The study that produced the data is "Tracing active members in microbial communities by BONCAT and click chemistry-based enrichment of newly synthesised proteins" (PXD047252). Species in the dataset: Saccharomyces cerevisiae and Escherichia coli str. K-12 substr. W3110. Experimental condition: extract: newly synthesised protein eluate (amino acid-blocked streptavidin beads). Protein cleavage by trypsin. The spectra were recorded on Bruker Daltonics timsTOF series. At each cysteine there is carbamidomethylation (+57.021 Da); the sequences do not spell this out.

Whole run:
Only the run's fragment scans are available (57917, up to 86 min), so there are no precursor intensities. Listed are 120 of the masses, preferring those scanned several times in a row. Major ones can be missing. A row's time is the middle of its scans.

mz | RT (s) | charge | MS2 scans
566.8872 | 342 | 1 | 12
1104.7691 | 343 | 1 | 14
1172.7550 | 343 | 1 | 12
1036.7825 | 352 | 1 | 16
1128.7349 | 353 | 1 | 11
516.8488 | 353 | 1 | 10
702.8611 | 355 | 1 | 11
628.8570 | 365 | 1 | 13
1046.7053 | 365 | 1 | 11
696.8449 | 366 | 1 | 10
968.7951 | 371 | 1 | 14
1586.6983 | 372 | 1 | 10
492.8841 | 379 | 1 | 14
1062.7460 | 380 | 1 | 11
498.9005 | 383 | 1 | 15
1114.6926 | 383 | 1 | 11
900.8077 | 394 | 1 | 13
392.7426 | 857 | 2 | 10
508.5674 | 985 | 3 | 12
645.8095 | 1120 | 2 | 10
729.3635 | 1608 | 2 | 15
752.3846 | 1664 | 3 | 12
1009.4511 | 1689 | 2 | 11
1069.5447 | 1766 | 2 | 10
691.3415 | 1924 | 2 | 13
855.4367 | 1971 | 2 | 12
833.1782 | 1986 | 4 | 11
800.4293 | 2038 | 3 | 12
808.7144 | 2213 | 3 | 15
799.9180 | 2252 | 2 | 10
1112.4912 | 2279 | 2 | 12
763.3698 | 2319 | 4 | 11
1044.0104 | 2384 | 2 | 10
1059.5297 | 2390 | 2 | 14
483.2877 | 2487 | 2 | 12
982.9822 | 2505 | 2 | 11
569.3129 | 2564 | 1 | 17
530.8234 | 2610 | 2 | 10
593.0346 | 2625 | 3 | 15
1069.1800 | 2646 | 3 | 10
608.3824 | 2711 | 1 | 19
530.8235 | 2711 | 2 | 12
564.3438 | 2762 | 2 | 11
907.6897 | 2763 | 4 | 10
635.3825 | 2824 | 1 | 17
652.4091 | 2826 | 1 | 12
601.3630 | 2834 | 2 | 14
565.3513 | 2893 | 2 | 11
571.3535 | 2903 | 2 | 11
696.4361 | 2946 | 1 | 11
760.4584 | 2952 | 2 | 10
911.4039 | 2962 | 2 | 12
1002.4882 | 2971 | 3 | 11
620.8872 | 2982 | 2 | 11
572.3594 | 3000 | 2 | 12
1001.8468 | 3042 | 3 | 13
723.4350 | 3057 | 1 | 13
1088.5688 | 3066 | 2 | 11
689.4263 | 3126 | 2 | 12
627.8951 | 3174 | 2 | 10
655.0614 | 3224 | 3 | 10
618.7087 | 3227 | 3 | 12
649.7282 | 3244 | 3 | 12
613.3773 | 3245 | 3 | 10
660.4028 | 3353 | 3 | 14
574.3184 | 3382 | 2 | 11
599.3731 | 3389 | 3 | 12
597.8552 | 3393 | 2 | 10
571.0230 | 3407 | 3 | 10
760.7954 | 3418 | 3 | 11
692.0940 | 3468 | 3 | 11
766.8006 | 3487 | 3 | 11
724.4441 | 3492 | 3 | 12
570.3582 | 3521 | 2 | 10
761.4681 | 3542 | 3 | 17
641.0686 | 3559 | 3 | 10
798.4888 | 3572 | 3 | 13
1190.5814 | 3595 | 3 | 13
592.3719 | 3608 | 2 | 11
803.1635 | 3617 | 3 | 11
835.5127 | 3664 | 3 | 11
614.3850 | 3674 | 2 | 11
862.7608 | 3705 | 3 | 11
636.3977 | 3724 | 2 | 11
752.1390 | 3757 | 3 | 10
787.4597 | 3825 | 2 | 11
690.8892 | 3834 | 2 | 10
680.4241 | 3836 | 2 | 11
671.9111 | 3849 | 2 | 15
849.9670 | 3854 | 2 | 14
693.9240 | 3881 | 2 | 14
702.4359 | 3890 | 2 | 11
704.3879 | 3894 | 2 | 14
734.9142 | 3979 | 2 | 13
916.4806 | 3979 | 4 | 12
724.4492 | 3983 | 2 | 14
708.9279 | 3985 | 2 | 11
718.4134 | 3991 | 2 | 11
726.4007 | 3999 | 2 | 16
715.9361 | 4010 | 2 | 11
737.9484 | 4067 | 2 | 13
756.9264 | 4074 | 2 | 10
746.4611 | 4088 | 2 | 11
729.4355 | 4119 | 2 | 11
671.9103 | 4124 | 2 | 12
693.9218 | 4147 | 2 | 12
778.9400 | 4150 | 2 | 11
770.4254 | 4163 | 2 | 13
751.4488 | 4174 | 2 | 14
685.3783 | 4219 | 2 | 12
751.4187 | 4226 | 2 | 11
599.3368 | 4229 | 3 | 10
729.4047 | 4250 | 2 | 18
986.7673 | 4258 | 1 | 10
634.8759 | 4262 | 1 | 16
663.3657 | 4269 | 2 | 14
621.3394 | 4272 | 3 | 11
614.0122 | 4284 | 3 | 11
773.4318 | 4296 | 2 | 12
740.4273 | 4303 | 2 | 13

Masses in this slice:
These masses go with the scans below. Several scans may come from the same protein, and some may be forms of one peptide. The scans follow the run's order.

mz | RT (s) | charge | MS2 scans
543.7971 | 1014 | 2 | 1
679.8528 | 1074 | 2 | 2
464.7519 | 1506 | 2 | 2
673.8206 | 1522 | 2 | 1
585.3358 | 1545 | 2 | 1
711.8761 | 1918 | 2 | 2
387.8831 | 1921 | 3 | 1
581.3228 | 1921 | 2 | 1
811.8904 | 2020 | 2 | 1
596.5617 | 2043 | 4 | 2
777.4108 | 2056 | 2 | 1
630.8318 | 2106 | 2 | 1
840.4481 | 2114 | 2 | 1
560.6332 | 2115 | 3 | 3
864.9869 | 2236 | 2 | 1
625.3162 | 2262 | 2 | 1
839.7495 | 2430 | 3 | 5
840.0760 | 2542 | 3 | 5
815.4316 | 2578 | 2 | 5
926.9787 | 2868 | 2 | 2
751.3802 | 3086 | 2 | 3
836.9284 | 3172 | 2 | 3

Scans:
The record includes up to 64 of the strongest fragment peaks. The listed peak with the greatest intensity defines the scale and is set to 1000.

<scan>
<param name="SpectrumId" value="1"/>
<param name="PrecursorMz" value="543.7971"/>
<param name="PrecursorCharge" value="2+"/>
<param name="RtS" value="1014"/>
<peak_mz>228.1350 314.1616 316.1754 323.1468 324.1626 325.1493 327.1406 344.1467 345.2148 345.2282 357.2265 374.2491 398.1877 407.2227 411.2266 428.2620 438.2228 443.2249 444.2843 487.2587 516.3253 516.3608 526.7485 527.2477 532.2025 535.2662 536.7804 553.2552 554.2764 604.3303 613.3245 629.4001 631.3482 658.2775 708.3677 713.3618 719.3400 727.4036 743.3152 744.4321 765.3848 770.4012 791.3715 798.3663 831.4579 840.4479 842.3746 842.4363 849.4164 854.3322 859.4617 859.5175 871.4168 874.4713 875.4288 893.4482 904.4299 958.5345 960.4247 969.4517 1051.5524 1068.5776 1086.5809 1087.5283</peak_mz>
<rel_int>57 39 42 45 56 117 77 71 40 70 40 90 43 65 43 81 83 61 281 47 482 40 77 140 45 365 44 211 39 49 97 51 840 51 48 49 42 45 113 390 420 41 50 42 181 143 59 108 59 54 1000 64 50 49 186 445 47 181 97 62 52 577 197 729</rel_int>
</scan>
Ranked matches:
* QVDLDAAAKR, probability 0.99
Labelled peaks: 859.46 [y8], 631.35 [y6], 516.33 [y5], 744.43 [y7], 553.26 [b5-H2O], 1086.58 [p], 958.53 [y9], 325.15 [b3-H2O], 842.44 [y8-NH3], 374.25 [y3], 428.26 [y4-NH3], 344.15 [internal DLD], 228.14 [b2], 727.40 [y7-NH3], 316.18 [y6²⁺], 357.23 [y3-NH3]

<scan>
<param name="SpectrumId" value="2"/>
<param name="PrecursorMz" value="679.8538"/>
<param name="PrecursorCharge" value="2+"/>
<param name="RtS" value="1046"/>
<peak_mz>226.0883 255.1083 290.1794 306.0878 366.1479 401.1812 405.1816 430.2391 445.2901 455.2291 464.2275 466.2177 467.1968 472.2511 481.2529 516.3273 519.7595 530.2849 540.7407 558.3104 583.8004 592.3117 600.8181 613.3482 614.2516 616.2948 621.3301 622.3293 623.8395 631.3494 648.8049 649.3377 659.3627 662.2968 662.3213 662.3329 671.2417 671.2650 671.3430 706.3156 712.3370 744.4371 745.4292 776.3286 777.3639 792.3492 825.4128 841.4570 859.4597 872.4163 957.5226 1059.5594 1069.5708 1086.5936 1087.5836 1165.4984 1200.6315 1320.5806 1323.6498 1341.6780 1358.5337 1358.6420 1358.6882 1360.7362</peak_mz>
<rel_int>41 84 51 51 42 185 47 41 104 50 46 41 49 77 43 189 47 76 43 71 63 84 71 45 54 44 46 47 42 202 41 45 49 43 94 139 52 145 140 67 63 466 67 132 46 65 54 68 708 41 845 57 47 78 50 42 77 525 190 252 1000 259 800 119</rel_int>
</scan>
Against scan 1, the neutral mass is about 272.11 Da heavier. The peaks in common include scan 1's y5, y6, y7 and y8.
Ranked matches:
* GTNQVDLDAAAKR, probability 0.99
Labelled peaks: 859.46 [y8], 744.44 [y7], 631.35 [y6], 516.33 [y5], 401.18 [b4], 671.34 [p-NH3²⁺], 445.29 [y4], 255.11 [b3-H2O], 592.31 [y11-NH3²⁺], 1086.59 [y10], 1200.63 [y11], 600.82 [y11²⁺], 841.46 [y8-H2O], 583.80 [b12-H2O²⁺], 1069.57 [y10-NH3], 613.35 [y6-H2O], 430.24 [y8²⁺]

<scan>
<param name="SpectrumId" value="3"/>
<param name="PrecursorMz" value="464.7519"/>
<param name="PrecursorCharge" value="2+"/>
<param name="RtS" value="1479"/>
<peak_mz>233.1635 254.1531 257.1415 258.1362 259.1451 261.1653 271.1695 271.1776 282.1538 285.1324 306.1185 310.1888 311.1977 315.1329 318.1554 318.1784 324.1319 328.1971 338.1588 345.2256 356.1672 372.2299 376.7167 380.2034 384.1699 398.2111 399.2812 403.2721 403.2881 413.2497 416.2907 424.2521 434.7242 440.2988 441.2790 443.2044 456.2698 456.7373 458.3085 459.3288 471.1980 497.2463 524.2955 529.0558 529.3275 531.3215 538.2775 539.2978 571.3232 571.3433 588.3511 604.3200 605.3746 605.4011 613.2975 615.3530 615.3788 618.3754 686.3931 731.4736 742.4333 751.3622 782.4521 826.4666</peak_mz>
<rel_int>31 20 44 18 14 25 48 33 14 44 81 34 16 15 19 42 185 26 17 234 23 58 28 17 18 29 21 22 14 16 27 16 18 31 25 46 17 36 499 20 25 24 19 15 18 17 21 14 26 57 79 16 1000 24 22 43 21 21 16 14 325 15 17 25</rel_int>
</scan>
Ranked matches:
* DAHFIGLR, probability 0.99
Labelled peaks: 605.37 [y5], 458.31 [y4], 742.43 [y6], 345.23 [y3], 324.13 [b3], 306.12 [b3-H2O], 588.35 [y5-NH3], 443.20 [a4], 257.14 [internal HF-CO], 285.13 [internal HF], 318.18 [internal FIG], 271.18 [y2-NH3], 440.30 [y4-H2O], 328.20 [y3-NH3], 441.28 [y4-NH3], 471.20 [b4]

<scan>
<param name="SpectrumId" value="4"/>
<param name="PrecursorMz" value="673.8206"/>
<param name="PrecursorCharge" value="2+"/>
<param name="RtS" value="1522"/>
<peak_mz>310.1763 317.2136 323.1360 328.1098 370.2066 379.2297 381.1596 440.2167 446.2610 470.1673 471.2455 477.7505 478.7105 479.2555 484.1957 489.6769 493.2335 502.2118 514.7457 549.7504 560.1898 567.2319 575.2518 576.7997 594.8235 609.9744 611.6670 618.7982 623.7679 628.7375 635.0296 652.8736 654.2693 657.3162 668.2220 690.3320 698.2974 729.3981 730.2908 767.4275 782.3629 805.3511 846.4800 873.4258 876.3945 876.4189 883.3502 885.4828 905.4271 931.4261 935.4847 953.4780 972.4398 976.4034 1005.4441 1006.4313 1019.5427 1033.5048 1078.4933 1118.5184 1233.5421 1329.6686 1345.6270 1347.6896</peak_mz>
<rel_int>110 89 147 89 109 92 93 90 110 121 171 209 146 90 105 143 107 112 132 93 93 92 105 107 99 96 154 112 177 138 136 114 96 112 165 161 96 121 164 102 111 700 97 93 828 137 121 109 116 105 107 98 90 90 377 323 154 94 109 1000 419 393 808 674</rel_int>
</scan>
Ranked matches:
* IDIEADEDVAEK, probability 0.99
Labelled peaks: 1118.52 [y10], 876.39 [y8], 805.35 [y7], 1233.54 [y11], 1005.44 [y9], 471.25 [b4], 690.33 [y6], 657.32 [b6], 446.26 [y4]

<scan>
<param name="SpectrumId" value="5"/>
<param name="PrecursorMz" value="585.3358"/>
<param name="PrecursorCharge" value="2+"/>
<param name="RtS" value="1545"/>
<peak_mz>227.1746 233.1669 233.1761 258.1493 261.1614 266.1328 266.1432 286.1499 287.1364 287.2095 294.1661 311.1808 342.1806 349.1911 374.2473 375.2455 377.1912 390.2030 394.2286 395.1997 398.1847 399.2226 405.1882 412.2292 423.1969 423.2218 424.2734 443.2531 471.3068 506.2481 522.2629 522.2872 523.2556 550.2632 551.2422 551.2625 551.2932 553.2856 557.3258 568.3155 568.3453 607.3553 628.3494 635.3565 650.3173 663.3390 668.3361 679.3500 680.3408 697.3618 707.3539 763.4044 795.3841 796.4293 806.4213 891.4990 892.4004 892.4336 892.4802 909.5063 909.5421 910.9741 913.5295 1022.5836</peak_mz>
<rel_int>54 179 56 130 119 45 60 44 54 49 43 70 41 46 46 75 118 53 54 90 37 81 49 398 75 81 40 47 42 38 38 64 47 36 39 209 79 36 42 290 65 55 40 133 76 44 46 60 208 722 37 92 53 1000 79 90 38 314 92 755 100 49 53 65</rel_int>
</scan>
Ranked matches:
* FLLVEGVHQK, probability 0.99
Labelled peaks: 796.43 [y7], 909.51 [y8], 697.36 [y6], 412.23 [y3], 568.32 [y5], 680.34 [y6-NH3], 233.17 [a2], 258.15 [y2-NH3], 261.16 [b2], 892.48 [y8-NH3], 891.50 [y8-H2O], 395.20 [y3-NH3], 399.22 [internal LVEG], 551.29 [y5-NH3], 423.20 [internal EGVH], 1022.58 [y9], 679.35 [y6-H2O], 227.17 [internal LL], 390.20 [y7-NH3²⁺], 349.19 [y6²⁺], 374.25 [b3]

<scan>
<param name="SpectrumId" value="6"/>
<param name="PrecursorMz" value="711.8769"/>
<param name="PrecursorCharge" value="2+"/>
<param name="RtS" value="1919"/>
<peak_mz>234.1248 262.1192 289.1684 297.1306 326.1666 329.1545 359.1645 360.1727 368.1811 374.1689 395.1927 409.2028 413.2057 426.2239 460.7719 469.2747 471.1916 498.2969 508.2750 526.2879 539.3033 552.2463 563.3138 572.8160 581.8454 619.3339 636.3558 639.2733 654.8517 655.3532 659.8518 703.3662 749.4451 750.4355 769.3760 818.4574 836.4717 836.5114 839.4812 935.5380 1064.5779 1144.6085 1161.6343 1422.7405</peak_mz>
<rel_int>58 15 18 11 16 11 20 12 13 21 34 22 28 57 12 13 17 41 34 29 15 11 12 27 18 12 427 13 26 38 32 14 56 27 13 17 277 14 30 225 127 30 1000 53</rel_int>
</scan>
Ranked matches:
* NFPEVSLPLHGGR, probability 0.99
Labelled peaks: 1161.63 [y11], 636.36 [y6], 836.47 [y8], 935.54 [y9], 1064.58 [y10], 234.12 [a2], 426.22 [y4], 749.45 [y7], 1422.74 [p], 655.35 [y12²⁺ isotope], 1144.61 [y11-NH3], 526.29 [internal PEVSL], 572.82 [y11-NH3²⁺], 654.85 [y12²⁺], 374.17 [internal FPE], 359.16 [b3], 818.46 [y8-H2O], 471.19 [b4-NH3], 539.30 [y5], 262.12 [b2], 703.37 [p-NH3²⁺], 769.38 [b7-H2O], 619.33 [y6-NH3]

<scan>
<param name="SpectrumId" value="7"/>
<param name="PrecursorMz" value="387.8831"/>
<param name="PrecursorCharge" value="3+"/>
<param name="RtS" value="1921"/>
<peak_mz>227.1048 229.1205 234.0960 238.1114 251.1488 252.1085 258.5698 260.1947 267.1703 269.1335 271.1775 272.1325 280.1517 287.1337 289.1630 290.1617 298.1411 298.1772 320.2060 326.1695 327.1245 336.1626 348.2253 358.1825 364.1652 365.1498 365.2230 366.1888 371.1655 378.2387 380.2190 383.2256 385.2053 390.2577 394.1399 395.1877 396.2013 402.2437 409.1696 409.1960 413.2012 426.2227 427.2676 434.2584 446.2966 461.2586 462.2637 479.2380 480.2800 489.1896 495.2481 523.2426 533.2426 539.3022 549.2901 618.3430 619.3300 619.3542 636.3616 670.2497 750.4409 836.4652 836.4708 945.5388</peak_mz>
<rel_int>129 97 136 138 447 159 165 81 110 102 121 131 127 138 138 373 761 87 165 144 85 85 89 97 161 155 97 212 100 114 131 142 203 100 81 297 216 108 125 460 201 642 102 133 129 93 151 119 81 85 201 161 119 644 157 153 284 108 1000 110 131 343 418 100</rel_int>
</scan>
Relative to scan 6, this peptide measures about 261.11 Da lighter. The peaks in common include scan 6's y4, y5, y6 and y8.
Ranked matches:
* PEVSLPLHGGR, probability 0.99
Labelled peaks: 636.36 [y6], 539.30 [y5], 426.22 [y4], 409.20 [y4-NH3], 836.47 [y8], 395.19 [b4-H2O], 619.33 [y6-NH3], 385.21 [a4], 413.20 [b4], 252.11 [internal HGG], 326.17 [b3], 289.16 [y3], 272.13 [y3-NH3], 227.10 [b2], 298.18 [a3]

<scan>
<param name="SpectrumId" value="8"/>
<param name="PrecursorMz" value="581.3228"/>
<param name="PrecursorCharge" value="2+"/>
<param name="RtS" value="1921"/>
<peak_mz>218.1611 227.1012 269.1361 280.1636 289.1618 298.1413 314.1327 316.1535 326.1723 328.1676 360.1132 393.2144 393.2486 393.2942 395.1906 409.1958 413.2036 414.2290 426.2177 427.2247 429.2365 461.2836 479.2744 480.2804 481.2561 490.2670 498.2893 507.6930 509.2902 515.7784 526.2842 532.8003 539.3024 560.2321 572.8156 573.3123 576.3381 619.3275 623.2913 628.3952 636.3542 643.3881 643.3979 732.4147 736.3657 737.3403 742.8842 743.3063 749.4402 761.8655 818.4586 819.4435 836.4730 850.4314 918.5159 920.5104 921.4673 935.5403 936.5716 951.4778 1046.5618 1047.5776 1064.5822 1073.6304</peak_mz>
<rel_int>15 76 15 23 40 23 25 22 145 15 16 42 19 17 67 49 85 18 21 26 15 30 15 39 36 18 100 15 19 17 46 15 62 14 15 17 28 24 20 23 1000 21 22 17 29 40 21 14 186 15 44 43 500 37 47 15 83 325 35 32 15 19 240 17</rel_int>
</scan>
Same neutral mass as scan 7, in a different charge state and at about the same time. The peaks in common include that scan's b2, b3, b4, y3, y4, y5, y6 and y8.
Ranked matches:
* PEVSLPLHGGR, probability 0.99
Labelled peaks: 636.35 [y6], 836.47 [y8], 935.54 [y9], 1064.58 [y10], 749.44 [y7], 326.17 [b3], 498.29 [a5], 413.20 [b4], 227.10 [b2], 395.19 [b4-H2O], 539.30 [y5], 409.20 [y4-NH3], 918.52 [y9-NH3], 526.28 [b5], 818.46 [y8-H2O], 819.44 [y8-NH3], 289.16 [y3], 461.28 [internal LPLH], 619.33 [y6-NH3], 426.22 [y4], 1047.58 [y10-NH3], 732.41 [y7-NH3], 573.31 [p-NH3²⁺ isotope], 1046.56 [y10-H2O], 572.82 [p-NH3²⁺], 429.24 [internal EVSL], 532.80 [y10²⁺]

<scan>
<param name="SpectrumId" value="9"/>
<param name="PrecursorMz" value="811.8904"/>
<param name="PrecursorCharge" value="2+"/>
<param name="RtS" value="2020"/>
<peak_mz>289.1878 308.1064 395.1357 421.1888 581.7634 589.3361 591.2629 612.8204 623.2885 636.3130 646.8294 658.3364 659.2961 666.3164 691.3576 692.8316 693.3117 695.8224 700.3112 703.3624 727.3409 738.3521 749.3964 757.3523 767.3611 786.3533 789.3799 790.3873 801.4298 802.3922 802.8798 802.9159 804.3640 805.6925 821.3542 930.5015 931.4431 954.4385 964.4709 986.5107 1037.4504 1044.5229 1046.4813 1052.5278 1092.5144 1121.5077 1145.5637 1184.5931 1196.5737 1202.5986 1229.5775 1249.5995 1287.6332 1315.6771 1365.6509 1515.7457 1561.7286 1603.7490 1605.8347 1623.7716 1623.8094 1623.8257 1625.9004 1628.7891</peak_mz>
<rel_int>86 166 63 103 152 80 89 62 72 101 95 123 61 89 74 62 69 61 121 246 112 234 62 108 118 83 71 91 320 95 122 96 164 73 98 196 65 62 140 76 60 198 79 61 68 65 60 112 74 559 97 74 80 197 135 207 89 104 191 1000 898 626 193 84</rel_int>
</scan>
Ranked matches:
* FCIGTNQVDLDAAAK, probability 0.99
Labelled peaks: 1202.60 [y12], 703.36 [y7], 738.35 [y14²⁺], 1044.52 [y10], 1315.68 [y13], 930.50 [y9], 308.11 [b2], 658.34 [y13²⁺], 802.88 [p-H2O²⁺], 1184.59 [y12-H2O], 421.19 [b3], 821.35 [b7], 289.19 [y3], 693.31 [b6], 1145.56 [y11]

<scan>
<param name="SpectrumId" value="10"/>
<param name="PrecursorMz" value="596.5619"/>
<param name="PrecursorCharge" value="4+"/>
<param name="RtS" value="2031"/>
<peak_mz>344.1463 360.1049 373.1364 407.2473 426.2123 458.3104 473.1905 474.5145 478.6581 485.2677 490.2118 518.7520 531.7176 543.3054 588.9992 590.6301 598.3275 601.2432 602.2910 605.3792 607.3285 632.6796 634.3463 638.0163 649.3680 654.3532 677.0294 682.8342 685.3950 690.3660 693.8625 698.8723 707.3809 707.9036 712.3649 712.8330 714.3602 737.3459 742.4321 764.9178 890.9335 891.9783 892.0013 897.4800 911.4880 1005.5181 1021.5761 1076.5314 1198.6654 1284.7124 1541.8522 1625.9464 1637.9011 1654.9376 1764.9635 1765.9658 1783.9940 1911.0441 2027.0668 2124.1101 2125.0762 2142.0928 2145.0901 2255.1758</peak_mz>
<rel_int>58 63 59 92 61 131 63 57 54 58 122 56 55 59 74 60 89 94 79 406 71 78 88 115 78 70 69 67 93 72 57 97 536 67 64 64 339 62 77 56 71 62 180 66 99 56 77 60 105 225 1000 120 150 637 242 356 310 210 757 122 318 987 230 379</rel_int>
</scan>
Compared with scan 3, this peptide measures about 1454.73 Da heavier. Recurring here: that scan's y4, y5 and y6.
Ranked matches:
* GALDDEQLKESIRDAHFIGLR, probability 0.99
Labelled peaks: 1541.85 [y13], 2142.09 [y18], 2027.07 [y17], 1654.94 [y14], 707.38 [y12²⁺], 605.38 [y5], 2255.18 [y19], 1765.97 [y15-NH3], 2125.08 [y18-NH3], 1764.96 [y15-H2O], 1284.71 [y11], 892.00 [y15²⁺], 1637.90 [y14-NH3], 458.31 [y4], 2124.11 [y18-H2O], 638.02 [y16³⁺], 698.87 [y12-NH3²⁺], 601.24 [b6], 634.35 [y11-NH3²⁺], 742.43 [y6], 360.10 [internal DDE], 473.19 [internal LDDE], 373.14 [internal DEQ], 344.15 [internal LDD], 1005.52 [y17-NH3²⁺]

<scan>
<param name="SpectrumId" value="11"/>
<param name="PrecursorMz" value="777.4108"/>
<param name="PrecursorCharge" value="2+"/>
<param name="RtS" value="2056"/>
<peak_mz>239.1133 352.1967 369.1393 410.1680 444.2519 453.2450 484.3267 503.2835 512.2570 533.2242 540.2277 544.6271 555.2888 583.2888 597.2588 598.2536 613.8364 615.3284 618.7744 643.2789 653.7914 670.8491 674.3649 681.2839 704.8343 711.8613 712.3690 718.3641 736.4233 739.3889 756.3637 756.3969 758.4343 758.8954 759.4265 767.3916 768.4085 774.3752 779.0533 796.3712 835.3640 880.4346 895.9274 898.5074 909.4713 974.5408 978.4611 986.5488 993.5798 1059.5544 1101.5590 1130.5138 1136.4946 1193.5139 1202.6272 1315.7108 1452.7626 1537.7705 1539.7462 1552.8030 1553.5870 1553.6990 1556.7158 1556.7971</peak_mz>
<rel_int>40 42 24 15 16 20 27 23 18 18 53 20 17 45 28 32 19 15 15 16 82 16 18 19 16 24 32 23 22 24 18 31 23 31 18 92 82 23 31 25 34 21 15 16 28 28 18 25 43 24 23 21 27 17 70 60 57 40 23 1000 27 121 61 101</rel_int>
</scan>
Ranked matches:
* THLTEDVINAAEKL, probability 0.98
Labelled peaks: 768.41 [p-H2O²⁺], 1202.63 [y11], 1315.71 [y12], 1452.76 [y13], 583.29 [b11²⁺], 352.20 [b3], 239.11 [b2], 712.37 [b13²⁺ isotope], 909.47 [b8], 796.37 [b7], 711.86 [b13²⁺], 718.36 [y13-NH3²⁺], 1101.56 [y10], 758.43 [y7], 453.25 [b4], 512.26 [b9²⁺]

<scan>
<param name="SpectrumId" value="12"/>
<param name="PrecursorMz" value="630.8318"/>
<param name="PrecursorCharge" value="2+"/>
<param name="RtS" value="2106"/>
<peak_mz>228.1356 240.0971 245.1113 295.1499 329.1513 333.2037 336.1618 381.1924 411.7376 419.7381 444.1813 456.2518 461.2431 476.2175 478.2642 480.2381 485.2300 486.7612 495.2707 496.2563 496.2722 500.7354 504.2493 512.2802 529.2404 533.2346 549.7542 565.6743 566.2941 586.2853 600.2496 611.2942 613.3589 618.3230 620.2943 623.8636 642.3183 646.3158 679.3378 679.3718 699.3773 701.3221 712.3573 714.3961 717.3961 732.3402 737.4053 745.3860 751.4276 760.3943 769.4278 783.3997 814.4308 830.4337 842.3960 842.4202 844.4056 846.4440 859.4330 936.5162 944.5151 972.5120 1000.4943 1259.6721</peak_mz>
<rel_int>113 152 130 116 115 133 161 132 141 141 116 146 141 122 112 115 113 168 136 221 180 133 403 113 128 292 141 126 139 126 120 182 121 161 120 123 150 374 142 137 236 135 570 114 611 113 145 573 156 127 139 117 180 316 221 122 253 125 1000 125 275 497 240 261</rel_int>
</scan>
Ranked matches:
* IFAEQGVNIAAQ, probability 0.99
Labelled peaks: 859.43 [b8], 717.40 [a7], 745.39 [b7], 972.51 [b9], 646.32 [b6], 944.52 [a9], 1000.49 [y10], 842.40 [b8-NH3], 618.32 [a6], 461.24 [b4], 783.40 [y8-NH3]

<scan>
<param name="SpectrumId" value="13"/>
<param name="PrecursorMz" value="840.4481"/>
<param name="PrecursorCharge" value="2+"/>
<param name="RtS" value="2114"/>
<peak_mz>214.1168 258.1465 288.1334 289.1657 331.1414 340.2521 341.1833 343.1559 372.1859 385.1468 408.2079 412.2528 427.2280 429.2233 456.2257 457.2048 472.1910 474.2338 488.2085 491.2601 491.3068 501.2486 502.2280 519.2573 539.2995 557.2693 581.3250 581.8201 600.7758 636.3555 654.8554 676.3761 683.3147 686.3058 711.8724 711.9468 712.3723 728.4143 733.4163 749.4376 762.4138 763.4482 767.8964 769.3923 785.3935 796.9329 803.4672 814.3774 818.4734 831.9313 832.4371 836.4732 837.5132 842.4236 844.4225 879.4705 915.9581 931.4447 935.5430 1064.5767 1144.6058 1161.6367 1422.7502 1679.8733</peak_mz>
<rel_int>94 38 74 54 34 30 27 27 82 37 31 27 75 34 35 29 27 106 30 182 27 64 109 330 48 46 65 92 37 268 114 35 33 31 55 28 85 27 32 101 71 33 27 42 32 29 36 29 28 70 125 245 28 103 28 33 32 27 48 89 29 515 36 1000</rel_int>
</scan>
Against scan 6, this peptide measures about 257.14 Da heavier. Recurring here: scan 6's y5, y6, y7, y8, y9, y10, y11 and y12²⁺. Shifted by that mass: scan 6's b2 to 519.26 (b5 here).
Ranked matches:
* SAVNFPEVSLPLHGGR, probability 0.99
Labelled peaks: 1161.64 [y11], 519.26 [b5], 636.36 [y6], 836.47 [y8], 491.26 [a5], 832.44 [p-NH3²⁺ isotope], 654.86 [y12²⁺], 502.23 [b5-NH3], 749.44 [y7], 214.12 [internal VN], 1064.58 [y10], 712.37 [y13²⁺ isotope], 372.19 [b4], 831.93 [p-NH3²⁺], 581.33 [y11²⁺], 501.25 [b5-H2O], 711.87 [y13²⁺], 289.17 [y3], 935.54 [y9], 539.30 [y5], 258.15 [b3], 1422.75 [y13], 408.21 [y4-H2O], 1144.61 [y11-NH3], 796.93 [y15²⁺], 818.47 [y8-H2O], 844.42 [b8], 931.44 [b9]

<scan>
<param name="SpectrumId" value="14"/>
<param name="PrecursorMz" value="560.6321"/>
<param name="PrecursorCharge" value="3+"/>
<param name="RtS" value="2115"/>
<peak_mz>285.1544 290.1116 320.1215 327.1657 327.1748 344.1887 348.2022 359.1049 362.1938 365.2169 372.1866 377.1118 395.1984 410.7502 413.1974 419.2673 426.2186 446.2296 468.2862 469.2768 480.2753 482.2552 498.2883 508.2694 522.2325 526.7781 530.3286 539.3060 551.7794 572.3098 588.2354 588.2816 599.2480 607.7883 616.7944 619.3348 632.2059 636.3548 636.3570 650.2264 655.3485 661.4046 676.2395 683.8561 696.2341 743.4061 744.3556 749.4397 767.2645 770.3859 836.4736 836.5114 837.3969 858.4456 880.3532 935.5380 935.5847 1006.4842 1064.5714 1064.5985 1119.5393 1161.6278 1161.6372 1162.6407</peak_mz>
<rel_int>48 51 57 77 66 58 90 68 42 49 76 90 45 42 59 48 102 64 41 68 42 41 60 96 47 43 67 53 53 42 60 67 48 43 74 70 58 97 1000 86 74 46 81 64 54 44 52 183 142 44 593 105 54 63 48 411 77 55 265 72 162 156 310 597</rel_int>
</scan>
Same neutral mass as scan 13, in a different charge state and at about the same time. Recurring here: that scan's b4, y5, y6, y7, y8, y9, y10 and y11.
Ranked matches:
* SAVNFPEVSLPLHGGR, probability 0.99
Labelled peaks: 636.36 [y6], 836.47 [y8], 935.54 [y9], 1161.64 [y11], 1064.57 [y10], 749.44 [y7], 426.22 [y4], 348.20 [internal PLH], 372.19 [b4], 619.33 [y6-NH3], 539.31 [y5], 285.15 [internal AVN], 572.31 [y11-H2O²⁺]

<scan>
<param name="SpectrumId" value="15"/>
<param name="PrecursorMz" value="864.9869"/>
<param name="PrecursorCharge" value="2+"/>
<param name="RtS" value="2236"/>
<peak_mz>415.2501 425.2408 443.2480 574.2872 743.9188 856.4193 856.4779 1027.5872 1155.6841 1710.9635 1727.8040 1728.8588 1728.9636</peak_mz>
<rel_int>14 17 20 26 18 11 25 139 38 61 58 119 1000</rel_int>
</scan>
Ranked matches:
* EISLMKPGSLLINASR, probability 0.90
Labelled peaks: 1728.96 [p], 1027.59 [y10], 1155.68 [y11], 574.29 [b5], 856.48 [p-NH3²⁺], 443.25 [b4], 743.92 [y14²⁺], 425.24 [b4-H2O], 415.25 [a4]

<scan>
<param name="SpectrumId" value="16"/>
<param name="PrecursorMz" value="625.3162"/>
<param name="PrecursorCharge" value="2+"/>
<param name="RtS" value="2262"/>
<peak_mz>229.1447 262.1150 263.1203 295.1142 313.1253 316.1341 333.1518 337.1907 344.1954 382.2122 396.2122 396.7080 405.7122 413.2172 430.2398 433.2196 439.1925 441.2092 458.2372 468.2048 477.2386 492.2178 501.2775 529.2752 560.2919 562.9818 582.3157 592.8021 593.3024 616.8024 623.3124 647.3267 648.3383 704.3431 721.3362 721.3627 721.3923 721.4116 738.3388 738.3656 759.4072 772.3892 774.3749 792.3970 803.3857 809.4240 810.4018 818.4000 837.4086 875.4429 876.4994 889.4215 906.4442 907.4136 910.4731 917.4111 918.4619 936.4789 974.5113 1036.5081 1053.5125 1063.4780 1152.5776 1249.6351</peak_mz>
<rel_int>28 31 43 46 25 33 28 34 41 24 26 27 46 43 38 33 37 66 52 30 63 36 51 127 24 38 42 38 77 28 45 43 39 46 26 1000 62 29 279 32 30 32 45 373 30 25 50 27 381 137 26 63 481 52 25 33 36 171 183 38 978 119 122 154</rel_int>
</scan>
Ranked matches:
* PVFNAPFSNTR, probability 0.99
Labelled peaks: 721.36 [y6], 1053.51 [y9], 906.44 [y8], 792.40 [y7], 1249.64 [p], 529.28 [b5], 1152.58 [y10], 441.21 [b4-NH3], 889.42 [y8-NH3], 477.24 [y4], 458.24 [b4], 501.28 [a5], 704.34 [y6-NH3], 774.37 [y7-H2O], 344.20 [b3], 616.80 [p-NH3²⁺], 396.71 [y7²⁺]

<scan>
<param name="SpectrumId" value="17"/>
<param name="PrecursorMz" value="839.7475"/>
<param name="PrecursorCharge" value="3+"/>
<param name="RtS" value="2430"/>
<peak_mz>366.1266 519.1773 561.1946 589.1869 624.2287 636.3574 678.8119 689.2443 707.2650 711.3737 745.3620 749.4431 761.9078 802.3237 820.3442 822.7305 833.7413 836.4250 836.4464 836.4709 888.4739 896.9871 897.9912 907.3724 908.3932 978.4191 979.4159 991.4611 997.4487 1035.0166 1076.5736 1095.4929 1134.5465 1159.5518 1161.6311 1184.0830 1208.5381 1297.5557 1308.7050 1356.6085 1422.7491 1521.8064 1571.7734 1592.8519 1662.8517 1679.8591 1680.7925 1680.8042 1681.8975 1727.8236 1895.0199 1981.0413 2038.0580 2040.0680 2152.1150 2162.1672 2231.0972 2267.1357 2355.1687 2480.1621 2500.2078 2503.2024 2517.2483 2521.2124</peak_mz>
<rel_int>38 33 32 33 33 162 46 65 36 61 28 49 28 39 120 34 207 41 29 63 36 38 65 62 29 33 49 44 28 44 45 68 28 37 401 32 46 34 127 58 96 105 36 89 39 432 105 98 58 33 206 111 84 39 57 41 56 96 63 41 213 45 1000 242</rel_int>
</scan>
Against scan 13, this peptide measures about 837.34 Da heavier. The peaks in common include that scan's y6, y7, y8, y11 and y13. Moved by the same mass: that scan's b3 to 1095.49 (b11 here), b5 to 1356.61 (b13 here).
Ranked matches:
* YSDNGSTLSAVNFPEVSLPLHGGR, probability 0.99
Labelled peaks: 1679.86 [y16], 1161.63 [y11], 833.74 [p-H2O³⁺], 636.36 [y6], 1308.71 [y12], 820.34 [b8-H2O], 1981.04 [y19], 1521.81 [y14], 1422.75 [y13], 2267.14 [y22], 1592.85 [y15], 2038.06 [y20], 1095.49 [b11], 836.47 [y8], 907.37 [b9-H2O], 1356.61 [b13], 2152.12 [y21], 749.44 [y7], 1076.57 [y21²⁺], 1662.85 [y16-NH3], 366.13 [b3], 896.99 [y17²⁺], 707.27 [b7-H2O], 888.47 [y17-NH3²⁺], 624.23 [b6], 978.42 [b10-H2O], 519.18 [b5-H2O], 1134.55 [b22-H2O²⁺]

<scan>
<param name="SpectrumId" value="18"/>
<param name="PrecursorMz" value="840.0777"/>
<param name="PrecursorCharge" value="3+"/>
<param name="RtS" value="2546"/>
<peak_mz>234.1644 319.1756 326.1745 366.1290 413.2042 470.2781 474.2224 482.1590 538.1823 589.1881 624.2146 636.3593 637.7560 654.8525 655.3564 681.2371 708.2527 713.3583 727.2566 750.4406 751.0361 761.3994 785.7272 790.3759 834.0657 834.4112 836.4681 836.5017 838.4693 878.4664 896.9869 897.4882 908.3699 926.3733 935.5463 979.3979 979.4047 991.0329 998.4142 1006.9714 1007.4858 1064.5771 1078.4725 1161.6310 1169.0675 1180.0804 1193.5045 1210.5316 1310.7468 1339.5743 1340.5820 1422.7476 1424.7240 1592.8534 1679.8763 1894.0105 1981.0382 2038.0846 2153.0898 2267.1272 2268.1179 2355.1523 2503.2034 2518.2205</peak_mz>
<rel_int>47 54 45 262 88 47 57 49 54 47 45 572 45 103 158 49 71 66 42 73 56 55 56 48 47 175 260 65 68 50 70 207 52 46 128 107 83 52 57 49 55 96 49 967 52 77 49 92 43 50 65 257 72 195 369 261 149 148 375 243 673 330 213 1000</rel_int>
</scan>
Compared with scan 17, this peptide measures about 0.99 Da heavier. The peaks in common include that scan's y8, y11, y13, y15, y16, y17²⁺, y19 and y20. Shifted by that mass: scan 17's y21 to 2153.09, y22 to 2268.12.
Ranked matches:
* YSDN(+0.98)GSTLSAVNFPEVSLPLHGGR, probability 0.95
Labelled peaks: 2518.22 [p], 1161.63 [y11], 2268.12 [y22], 636.36 [y6], 2153.09 [y21], 1679.88 [y16], 2355.15 [y23], 366.13 [b3], 1894.01 [y18], 836.47 [y8], 1422.75 [y13], 1592.85 [y15], 834.41 [p-NH3³⁺], 655.36 [y12²⁺ isotope], 1981.04 [y19], 2038.08 [y20], 935.55 [y9], 979.40 [b10-H2O], 654.85 [y12²⁺], 1064.58 [y10], 1210.53 [b12], 413.20 [internal PEVS], 708.25 [b7-H2O], 896.99 [y17²⁺], 1340.58 [b13-NH3], 785.73 [y23³⁺], 761.40 [y14²⁺], 538.18 [b5], 991.03 [y19²⁺], 1169.07 [y23-H2O²⁺], 908.37 [b9-H2O], 1339.57 [b13-H2O], 1078.47 [b11-H2O], 1193.50 [b12-NH3], 834.07 [p-H2O³⁺], 926.37 [b9]

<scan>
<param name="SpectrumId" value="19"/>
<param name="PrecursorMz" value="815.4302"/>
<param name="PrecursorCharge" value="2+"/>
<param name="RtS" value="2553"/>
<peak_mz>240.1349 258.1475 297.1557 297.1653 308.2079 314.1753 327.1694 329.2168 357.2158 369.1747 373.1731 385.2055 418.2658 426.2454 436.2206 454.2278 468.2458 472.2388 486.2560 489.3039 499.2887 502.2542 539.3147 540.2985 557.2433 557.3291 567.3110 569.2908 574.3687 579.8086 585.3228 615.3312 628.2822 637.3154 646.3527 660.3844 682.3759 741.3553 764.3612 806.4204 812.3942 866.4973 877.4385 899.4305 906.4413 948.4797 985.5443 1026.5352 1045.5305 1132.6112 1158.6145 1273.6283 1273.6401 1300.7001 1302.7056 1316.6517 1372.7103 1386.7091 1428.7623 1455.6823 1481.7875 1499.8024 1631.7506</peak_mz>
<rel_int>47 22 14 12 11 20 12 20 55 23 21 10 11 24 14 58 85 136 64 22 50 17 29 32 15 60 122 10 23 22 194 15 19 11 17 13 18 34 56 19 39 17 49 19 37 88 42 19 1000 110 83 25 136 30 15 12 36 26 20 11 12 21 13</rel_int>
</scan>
Ranked matches:
* GTVVDIPALCDALASK, probability 0.99
Labelled peaks: 1045.53 [y10], 585.32 [b6], 472.24 [b5], 1273.64 [y12], 567.31 [b6-H2O], 948.48 [y9], 1158.61 [y11], 557.33 [a6], 454.23 [b5-H2O], 764.36 [y7], 357.22 [b4], 877.44 [y8], 240.13 [b3-H2O], 1372.71 [y13], 579.81 [y11²⁺], 489.30 [y5], 258.15 [b3], 329.22 [a4], 806.42 [p-H2O²⁺], 1026.54 [b10], 682.38 [b7], 866.50 [b9], 418.27 [y4]

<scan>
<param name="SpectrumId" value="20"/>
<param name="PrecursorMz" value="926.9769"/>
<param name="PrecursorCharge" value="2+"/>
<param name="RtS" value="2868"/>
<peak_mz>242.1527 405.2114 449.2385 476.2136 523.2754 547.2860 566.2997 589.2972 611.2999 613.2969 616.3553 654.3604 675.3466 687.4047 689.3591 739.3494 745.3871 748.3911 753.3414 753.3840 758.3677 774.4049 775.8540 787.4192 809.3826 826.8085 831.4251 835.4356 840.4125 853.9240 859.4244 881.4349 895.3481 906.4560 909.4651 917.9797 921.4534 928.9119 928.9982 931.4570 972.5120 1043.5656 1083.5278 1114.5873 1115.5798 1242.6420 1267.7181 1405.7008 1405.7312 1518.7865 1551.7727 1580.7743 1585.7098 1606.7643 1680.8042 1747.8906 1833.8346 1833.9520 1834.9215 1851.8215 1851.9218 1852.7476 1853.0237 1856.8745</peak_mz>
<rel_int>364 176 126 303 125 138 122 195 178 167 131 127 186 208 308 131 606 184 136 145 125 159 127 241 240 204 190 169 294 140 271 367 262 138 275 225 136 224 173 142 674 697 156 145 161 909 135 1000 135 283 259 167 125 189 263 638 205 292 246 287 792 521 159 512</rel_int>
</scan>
Relative to scan 12, this peptide measures about 592.29 Da heavier. The peaks in common include scan 12's b7, b8 and b9.
Ranked matches:
* IFAEQGVNIAAQYLQTS, probability 0.99
Labelled peaks: 1405.70 [b13], 1242.64 [b12], 1043.57 [b10], 972.51 [b9], 1747.89 [b16], 745.39 [b7], 881.43 [y8], 476.21 [internal FAEQ], 1518.79 [b14], 859.42 [b8], 917.98 [p-H2O²⁺], 589.30 [b5], 611.30 [y5], 405.21 [internal QYL], 1114.59 [b11], 739.35 [y6]

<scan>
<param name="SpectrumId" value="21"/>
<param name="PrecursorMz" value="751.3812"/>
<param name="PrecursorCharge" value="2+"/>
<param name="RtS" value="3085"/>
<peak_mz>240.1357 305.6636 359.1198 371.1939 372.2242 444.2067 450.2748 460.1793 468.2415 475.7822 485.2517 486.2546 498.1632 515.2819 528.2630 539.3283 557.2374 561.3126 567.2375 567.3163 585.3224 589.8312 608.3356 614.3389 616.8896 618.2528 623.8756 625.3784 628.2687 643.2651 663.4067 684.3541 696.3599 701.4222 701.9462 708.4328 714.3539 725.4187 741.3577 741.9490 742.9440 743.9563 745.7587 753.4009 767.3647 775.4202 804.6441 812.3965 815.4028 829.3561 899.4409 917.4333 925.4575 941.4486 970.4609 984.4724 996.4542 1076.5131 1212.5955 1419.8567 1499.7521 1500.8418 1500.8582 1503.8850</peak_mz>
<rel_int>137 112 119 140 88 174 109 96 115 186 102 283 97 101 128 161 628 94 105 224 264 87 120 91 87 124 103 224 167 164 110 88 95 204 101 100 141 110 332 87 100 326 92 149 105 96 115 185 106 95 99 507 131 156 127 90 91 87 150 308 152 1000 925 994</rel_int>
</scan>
Ranked matches:
* GTVVDIPALCDALAS, probability 0.60
Labelled peaks: 917.43 [y9], 585.32 [b6], 567.32 [b6-H2O], 1212.60 [b12], 753.40 [b8], 240.14 [b3-H2O], 618.25 [y6-H2O], 725.42 [a8], 899.44 [y9-H2O]

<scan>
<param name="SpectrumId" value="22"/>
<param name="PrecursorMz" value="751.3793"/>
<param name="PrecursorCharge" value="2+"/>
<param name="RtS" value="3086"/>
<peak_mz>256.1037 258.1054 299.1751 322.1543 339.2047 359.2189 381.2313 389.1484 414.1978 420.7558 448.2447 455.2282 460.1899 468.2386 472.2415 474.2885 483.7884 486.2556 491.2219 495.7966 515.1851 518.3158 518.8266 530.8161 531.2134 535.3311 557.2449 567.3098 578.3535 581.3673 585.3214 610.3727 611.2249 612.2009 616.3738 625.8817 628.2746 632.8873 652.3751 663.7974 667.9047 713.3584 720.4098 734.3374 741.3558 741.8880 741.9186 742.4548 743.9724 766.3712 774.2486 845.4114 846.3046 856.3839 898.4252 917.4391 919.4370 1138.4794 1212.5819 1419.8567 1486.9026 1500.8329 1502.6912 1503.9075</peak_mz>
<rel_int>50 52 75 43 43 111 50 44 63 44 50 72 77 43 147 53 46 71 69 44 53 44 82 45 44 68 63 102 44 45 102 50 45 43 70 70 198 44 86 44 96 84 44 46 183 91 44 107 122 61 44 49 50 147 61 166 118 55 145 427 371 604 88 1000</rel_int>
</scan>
Against scan 19, this peptide measures about 128.10 Da lighter. Shared peaks include that scan's b5 and b6. Moved by the same mass: that scan's y10 to 917.44 (y9 here).
Ranked matches:
* GTVVDIPALCDALAS, probability 0.60
Labelled peaks: 917.44 [y9], 472.24 [b5], 1212.58 [b12], 567.31 [b6-H2O], 585.32 [b6], 339.20 [b4-H2O]

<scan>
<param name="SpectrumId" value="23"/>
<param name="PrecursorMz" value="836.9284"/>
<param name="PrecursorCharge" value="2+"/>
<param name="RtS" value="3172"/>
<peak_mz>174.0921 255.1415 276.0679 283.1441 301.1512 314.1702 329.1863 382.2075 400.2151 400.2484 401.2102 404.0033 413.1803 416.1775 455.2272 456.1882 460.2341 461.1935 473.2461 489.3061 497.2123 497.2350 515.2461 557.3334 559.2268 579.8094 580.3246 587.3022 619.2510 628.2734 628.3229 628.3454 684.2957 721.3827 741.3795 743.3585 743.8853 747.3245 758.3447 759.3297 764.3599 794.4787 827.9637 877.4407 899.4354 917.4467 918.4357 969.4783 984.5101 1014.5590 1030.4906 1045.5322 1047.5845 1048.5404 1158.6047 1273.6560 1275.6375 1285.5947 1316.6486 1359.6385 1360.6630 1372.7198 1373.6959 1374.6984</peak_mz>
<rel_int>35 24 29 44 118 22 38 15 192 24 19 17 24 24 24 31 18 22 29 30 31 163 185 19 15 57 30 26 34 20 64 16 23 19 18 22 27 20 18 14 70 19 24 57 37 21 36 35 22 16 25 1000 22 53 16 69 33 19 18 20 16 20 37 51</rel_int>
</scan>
Ranked matches:
* (+43.01)-GTVVDIPALCDALASK, probability 0.35
Labelled peaks: 1045.53 [y10], 400.22 [b4], 515.25 [b5], 497.24 [b5-H2O], 301.15 [b3], 764.36 [y7], 1273.66 [y12], 628.32 [b6], 579.81 [y11²⁺], 877.44 [y8], 283.14 [b3-H2O], 489.31 [y5], 587.30 [y6-NH3], 400.25 [y4-H2O], 314.17 [internal VVD], 628.27 [internal PALCDA], 747.32 [y7-NH3], 1372.72 [y13], 1158.60 [y11], 382.21 [b4-H2O]

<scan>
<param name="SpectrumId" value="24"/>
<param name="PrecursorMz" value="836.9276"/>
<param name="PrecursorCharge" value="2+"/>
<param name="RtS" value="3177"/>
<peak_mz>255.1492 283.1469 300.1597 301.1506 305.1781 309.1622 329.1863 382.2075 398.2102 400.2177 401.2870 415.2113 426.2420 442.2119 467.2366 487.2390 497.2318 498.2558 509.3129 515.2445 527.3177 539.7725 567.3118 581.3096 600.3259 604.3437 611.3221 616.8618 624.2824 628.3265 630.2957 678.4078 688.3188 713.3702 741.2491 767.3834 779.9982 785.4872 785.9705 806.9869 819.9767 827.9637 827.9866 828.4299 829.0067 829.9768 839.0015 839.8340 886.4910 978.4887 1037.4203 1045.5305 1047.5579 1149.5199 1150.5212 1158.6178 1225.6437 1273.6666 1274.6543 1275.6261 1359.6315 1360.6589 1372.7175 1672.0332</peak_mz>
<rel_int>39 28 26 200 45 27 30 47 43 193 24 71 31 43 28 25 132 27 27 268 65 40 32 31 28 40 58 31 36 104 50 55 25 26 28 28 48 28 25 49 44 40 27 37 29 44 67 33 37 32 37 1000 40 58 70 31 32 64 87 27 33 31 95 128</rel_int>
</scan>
Ranked matches:
* (+43.01)-GTVVDIPALCDALASK, probability 0.40
Labelled peaks: 1045.53 [y10], 515.24 [b5], 301.15 [b3], 400.22 [b4], 497.23 [b5-H2O], 628.33 [b6], 1372.72 [y13], 382.21 [b4-H2O], 305.18 [y3], 442.21 [internal PALC], 828.43 [p-NH3²⁺], 1158.62 [y11]

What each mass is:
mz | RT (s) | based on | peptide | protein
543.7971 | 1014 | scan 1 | QVDLDAAAKR | serA
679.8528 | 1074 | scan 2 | GTNQVDLDAAAKR | serA
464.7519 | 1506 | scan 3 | DAHFIGLR | serA
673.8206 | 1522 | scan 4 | IDIEADEDVAEK | serA
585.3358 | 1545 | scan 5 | FLLVEGVHQK | serA
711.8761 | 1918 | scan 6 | NFPEVSLPLHGGR | serA
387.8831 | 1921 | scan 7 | PEVSLPLHGGR | serA
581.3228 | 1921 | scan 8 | PEVSLPLHGGR | serA
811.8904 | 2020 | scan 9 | FCIGTNQVDLDAAAK | serA
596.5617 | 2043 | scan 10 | GALDDEQLKESIRDAHFIGLR | serA
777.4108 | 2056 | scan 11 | THLTEDVINAAEKL | serA
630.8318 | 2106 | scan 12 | IFAEQGVNIAAQ | serA
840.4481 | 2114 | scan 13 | SAVNFPEVSLPLHGGR | serA
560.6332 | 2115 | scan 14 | SAVNFPEVSLPLHGGR | serA
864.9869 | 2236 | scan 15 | EISLMKPGSLLINASR | serA
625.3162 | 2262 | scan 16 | PVFNAPFSNTR | serA
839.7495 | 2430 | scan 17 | YSDNGSTLSAVNFPEVSLPLHGGR | serA
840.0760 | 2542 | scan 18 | YSDN(+0.98)GSTLSAVNFPEVSLPLHGGR | serA
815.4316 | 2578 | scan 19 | GTVVDIPALCDALASK | serA
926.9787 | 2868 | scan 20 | IFAEQGVNIAAQYLQTS | serA
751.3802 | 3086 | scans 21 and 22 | GTVVDIPALCDALAS (uncertain) | serA, if the peptide is right
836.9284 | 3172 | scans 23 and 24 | (+43.01)-GTVVDIPALCDALASK (only a guess) | serA, if the peptide is right

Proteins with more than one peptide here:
- Scans 1, 2, 3, 4, 5, 6, 7, 8, 9, 10, 11, 12, 13, 14, 15, 16, 17, 18, 19 and 20: 17 peptides of D-3-phosphoglycerate dehydrogenase (serA, P0A9T2). These scans cover residues 13-22, 40-60, 63-76, 82-97, 100-110, 225-256, 315-338, 357-373 and 381-392 of its 410 residues. Scans 21, 22, 23 and 24 may belong here too.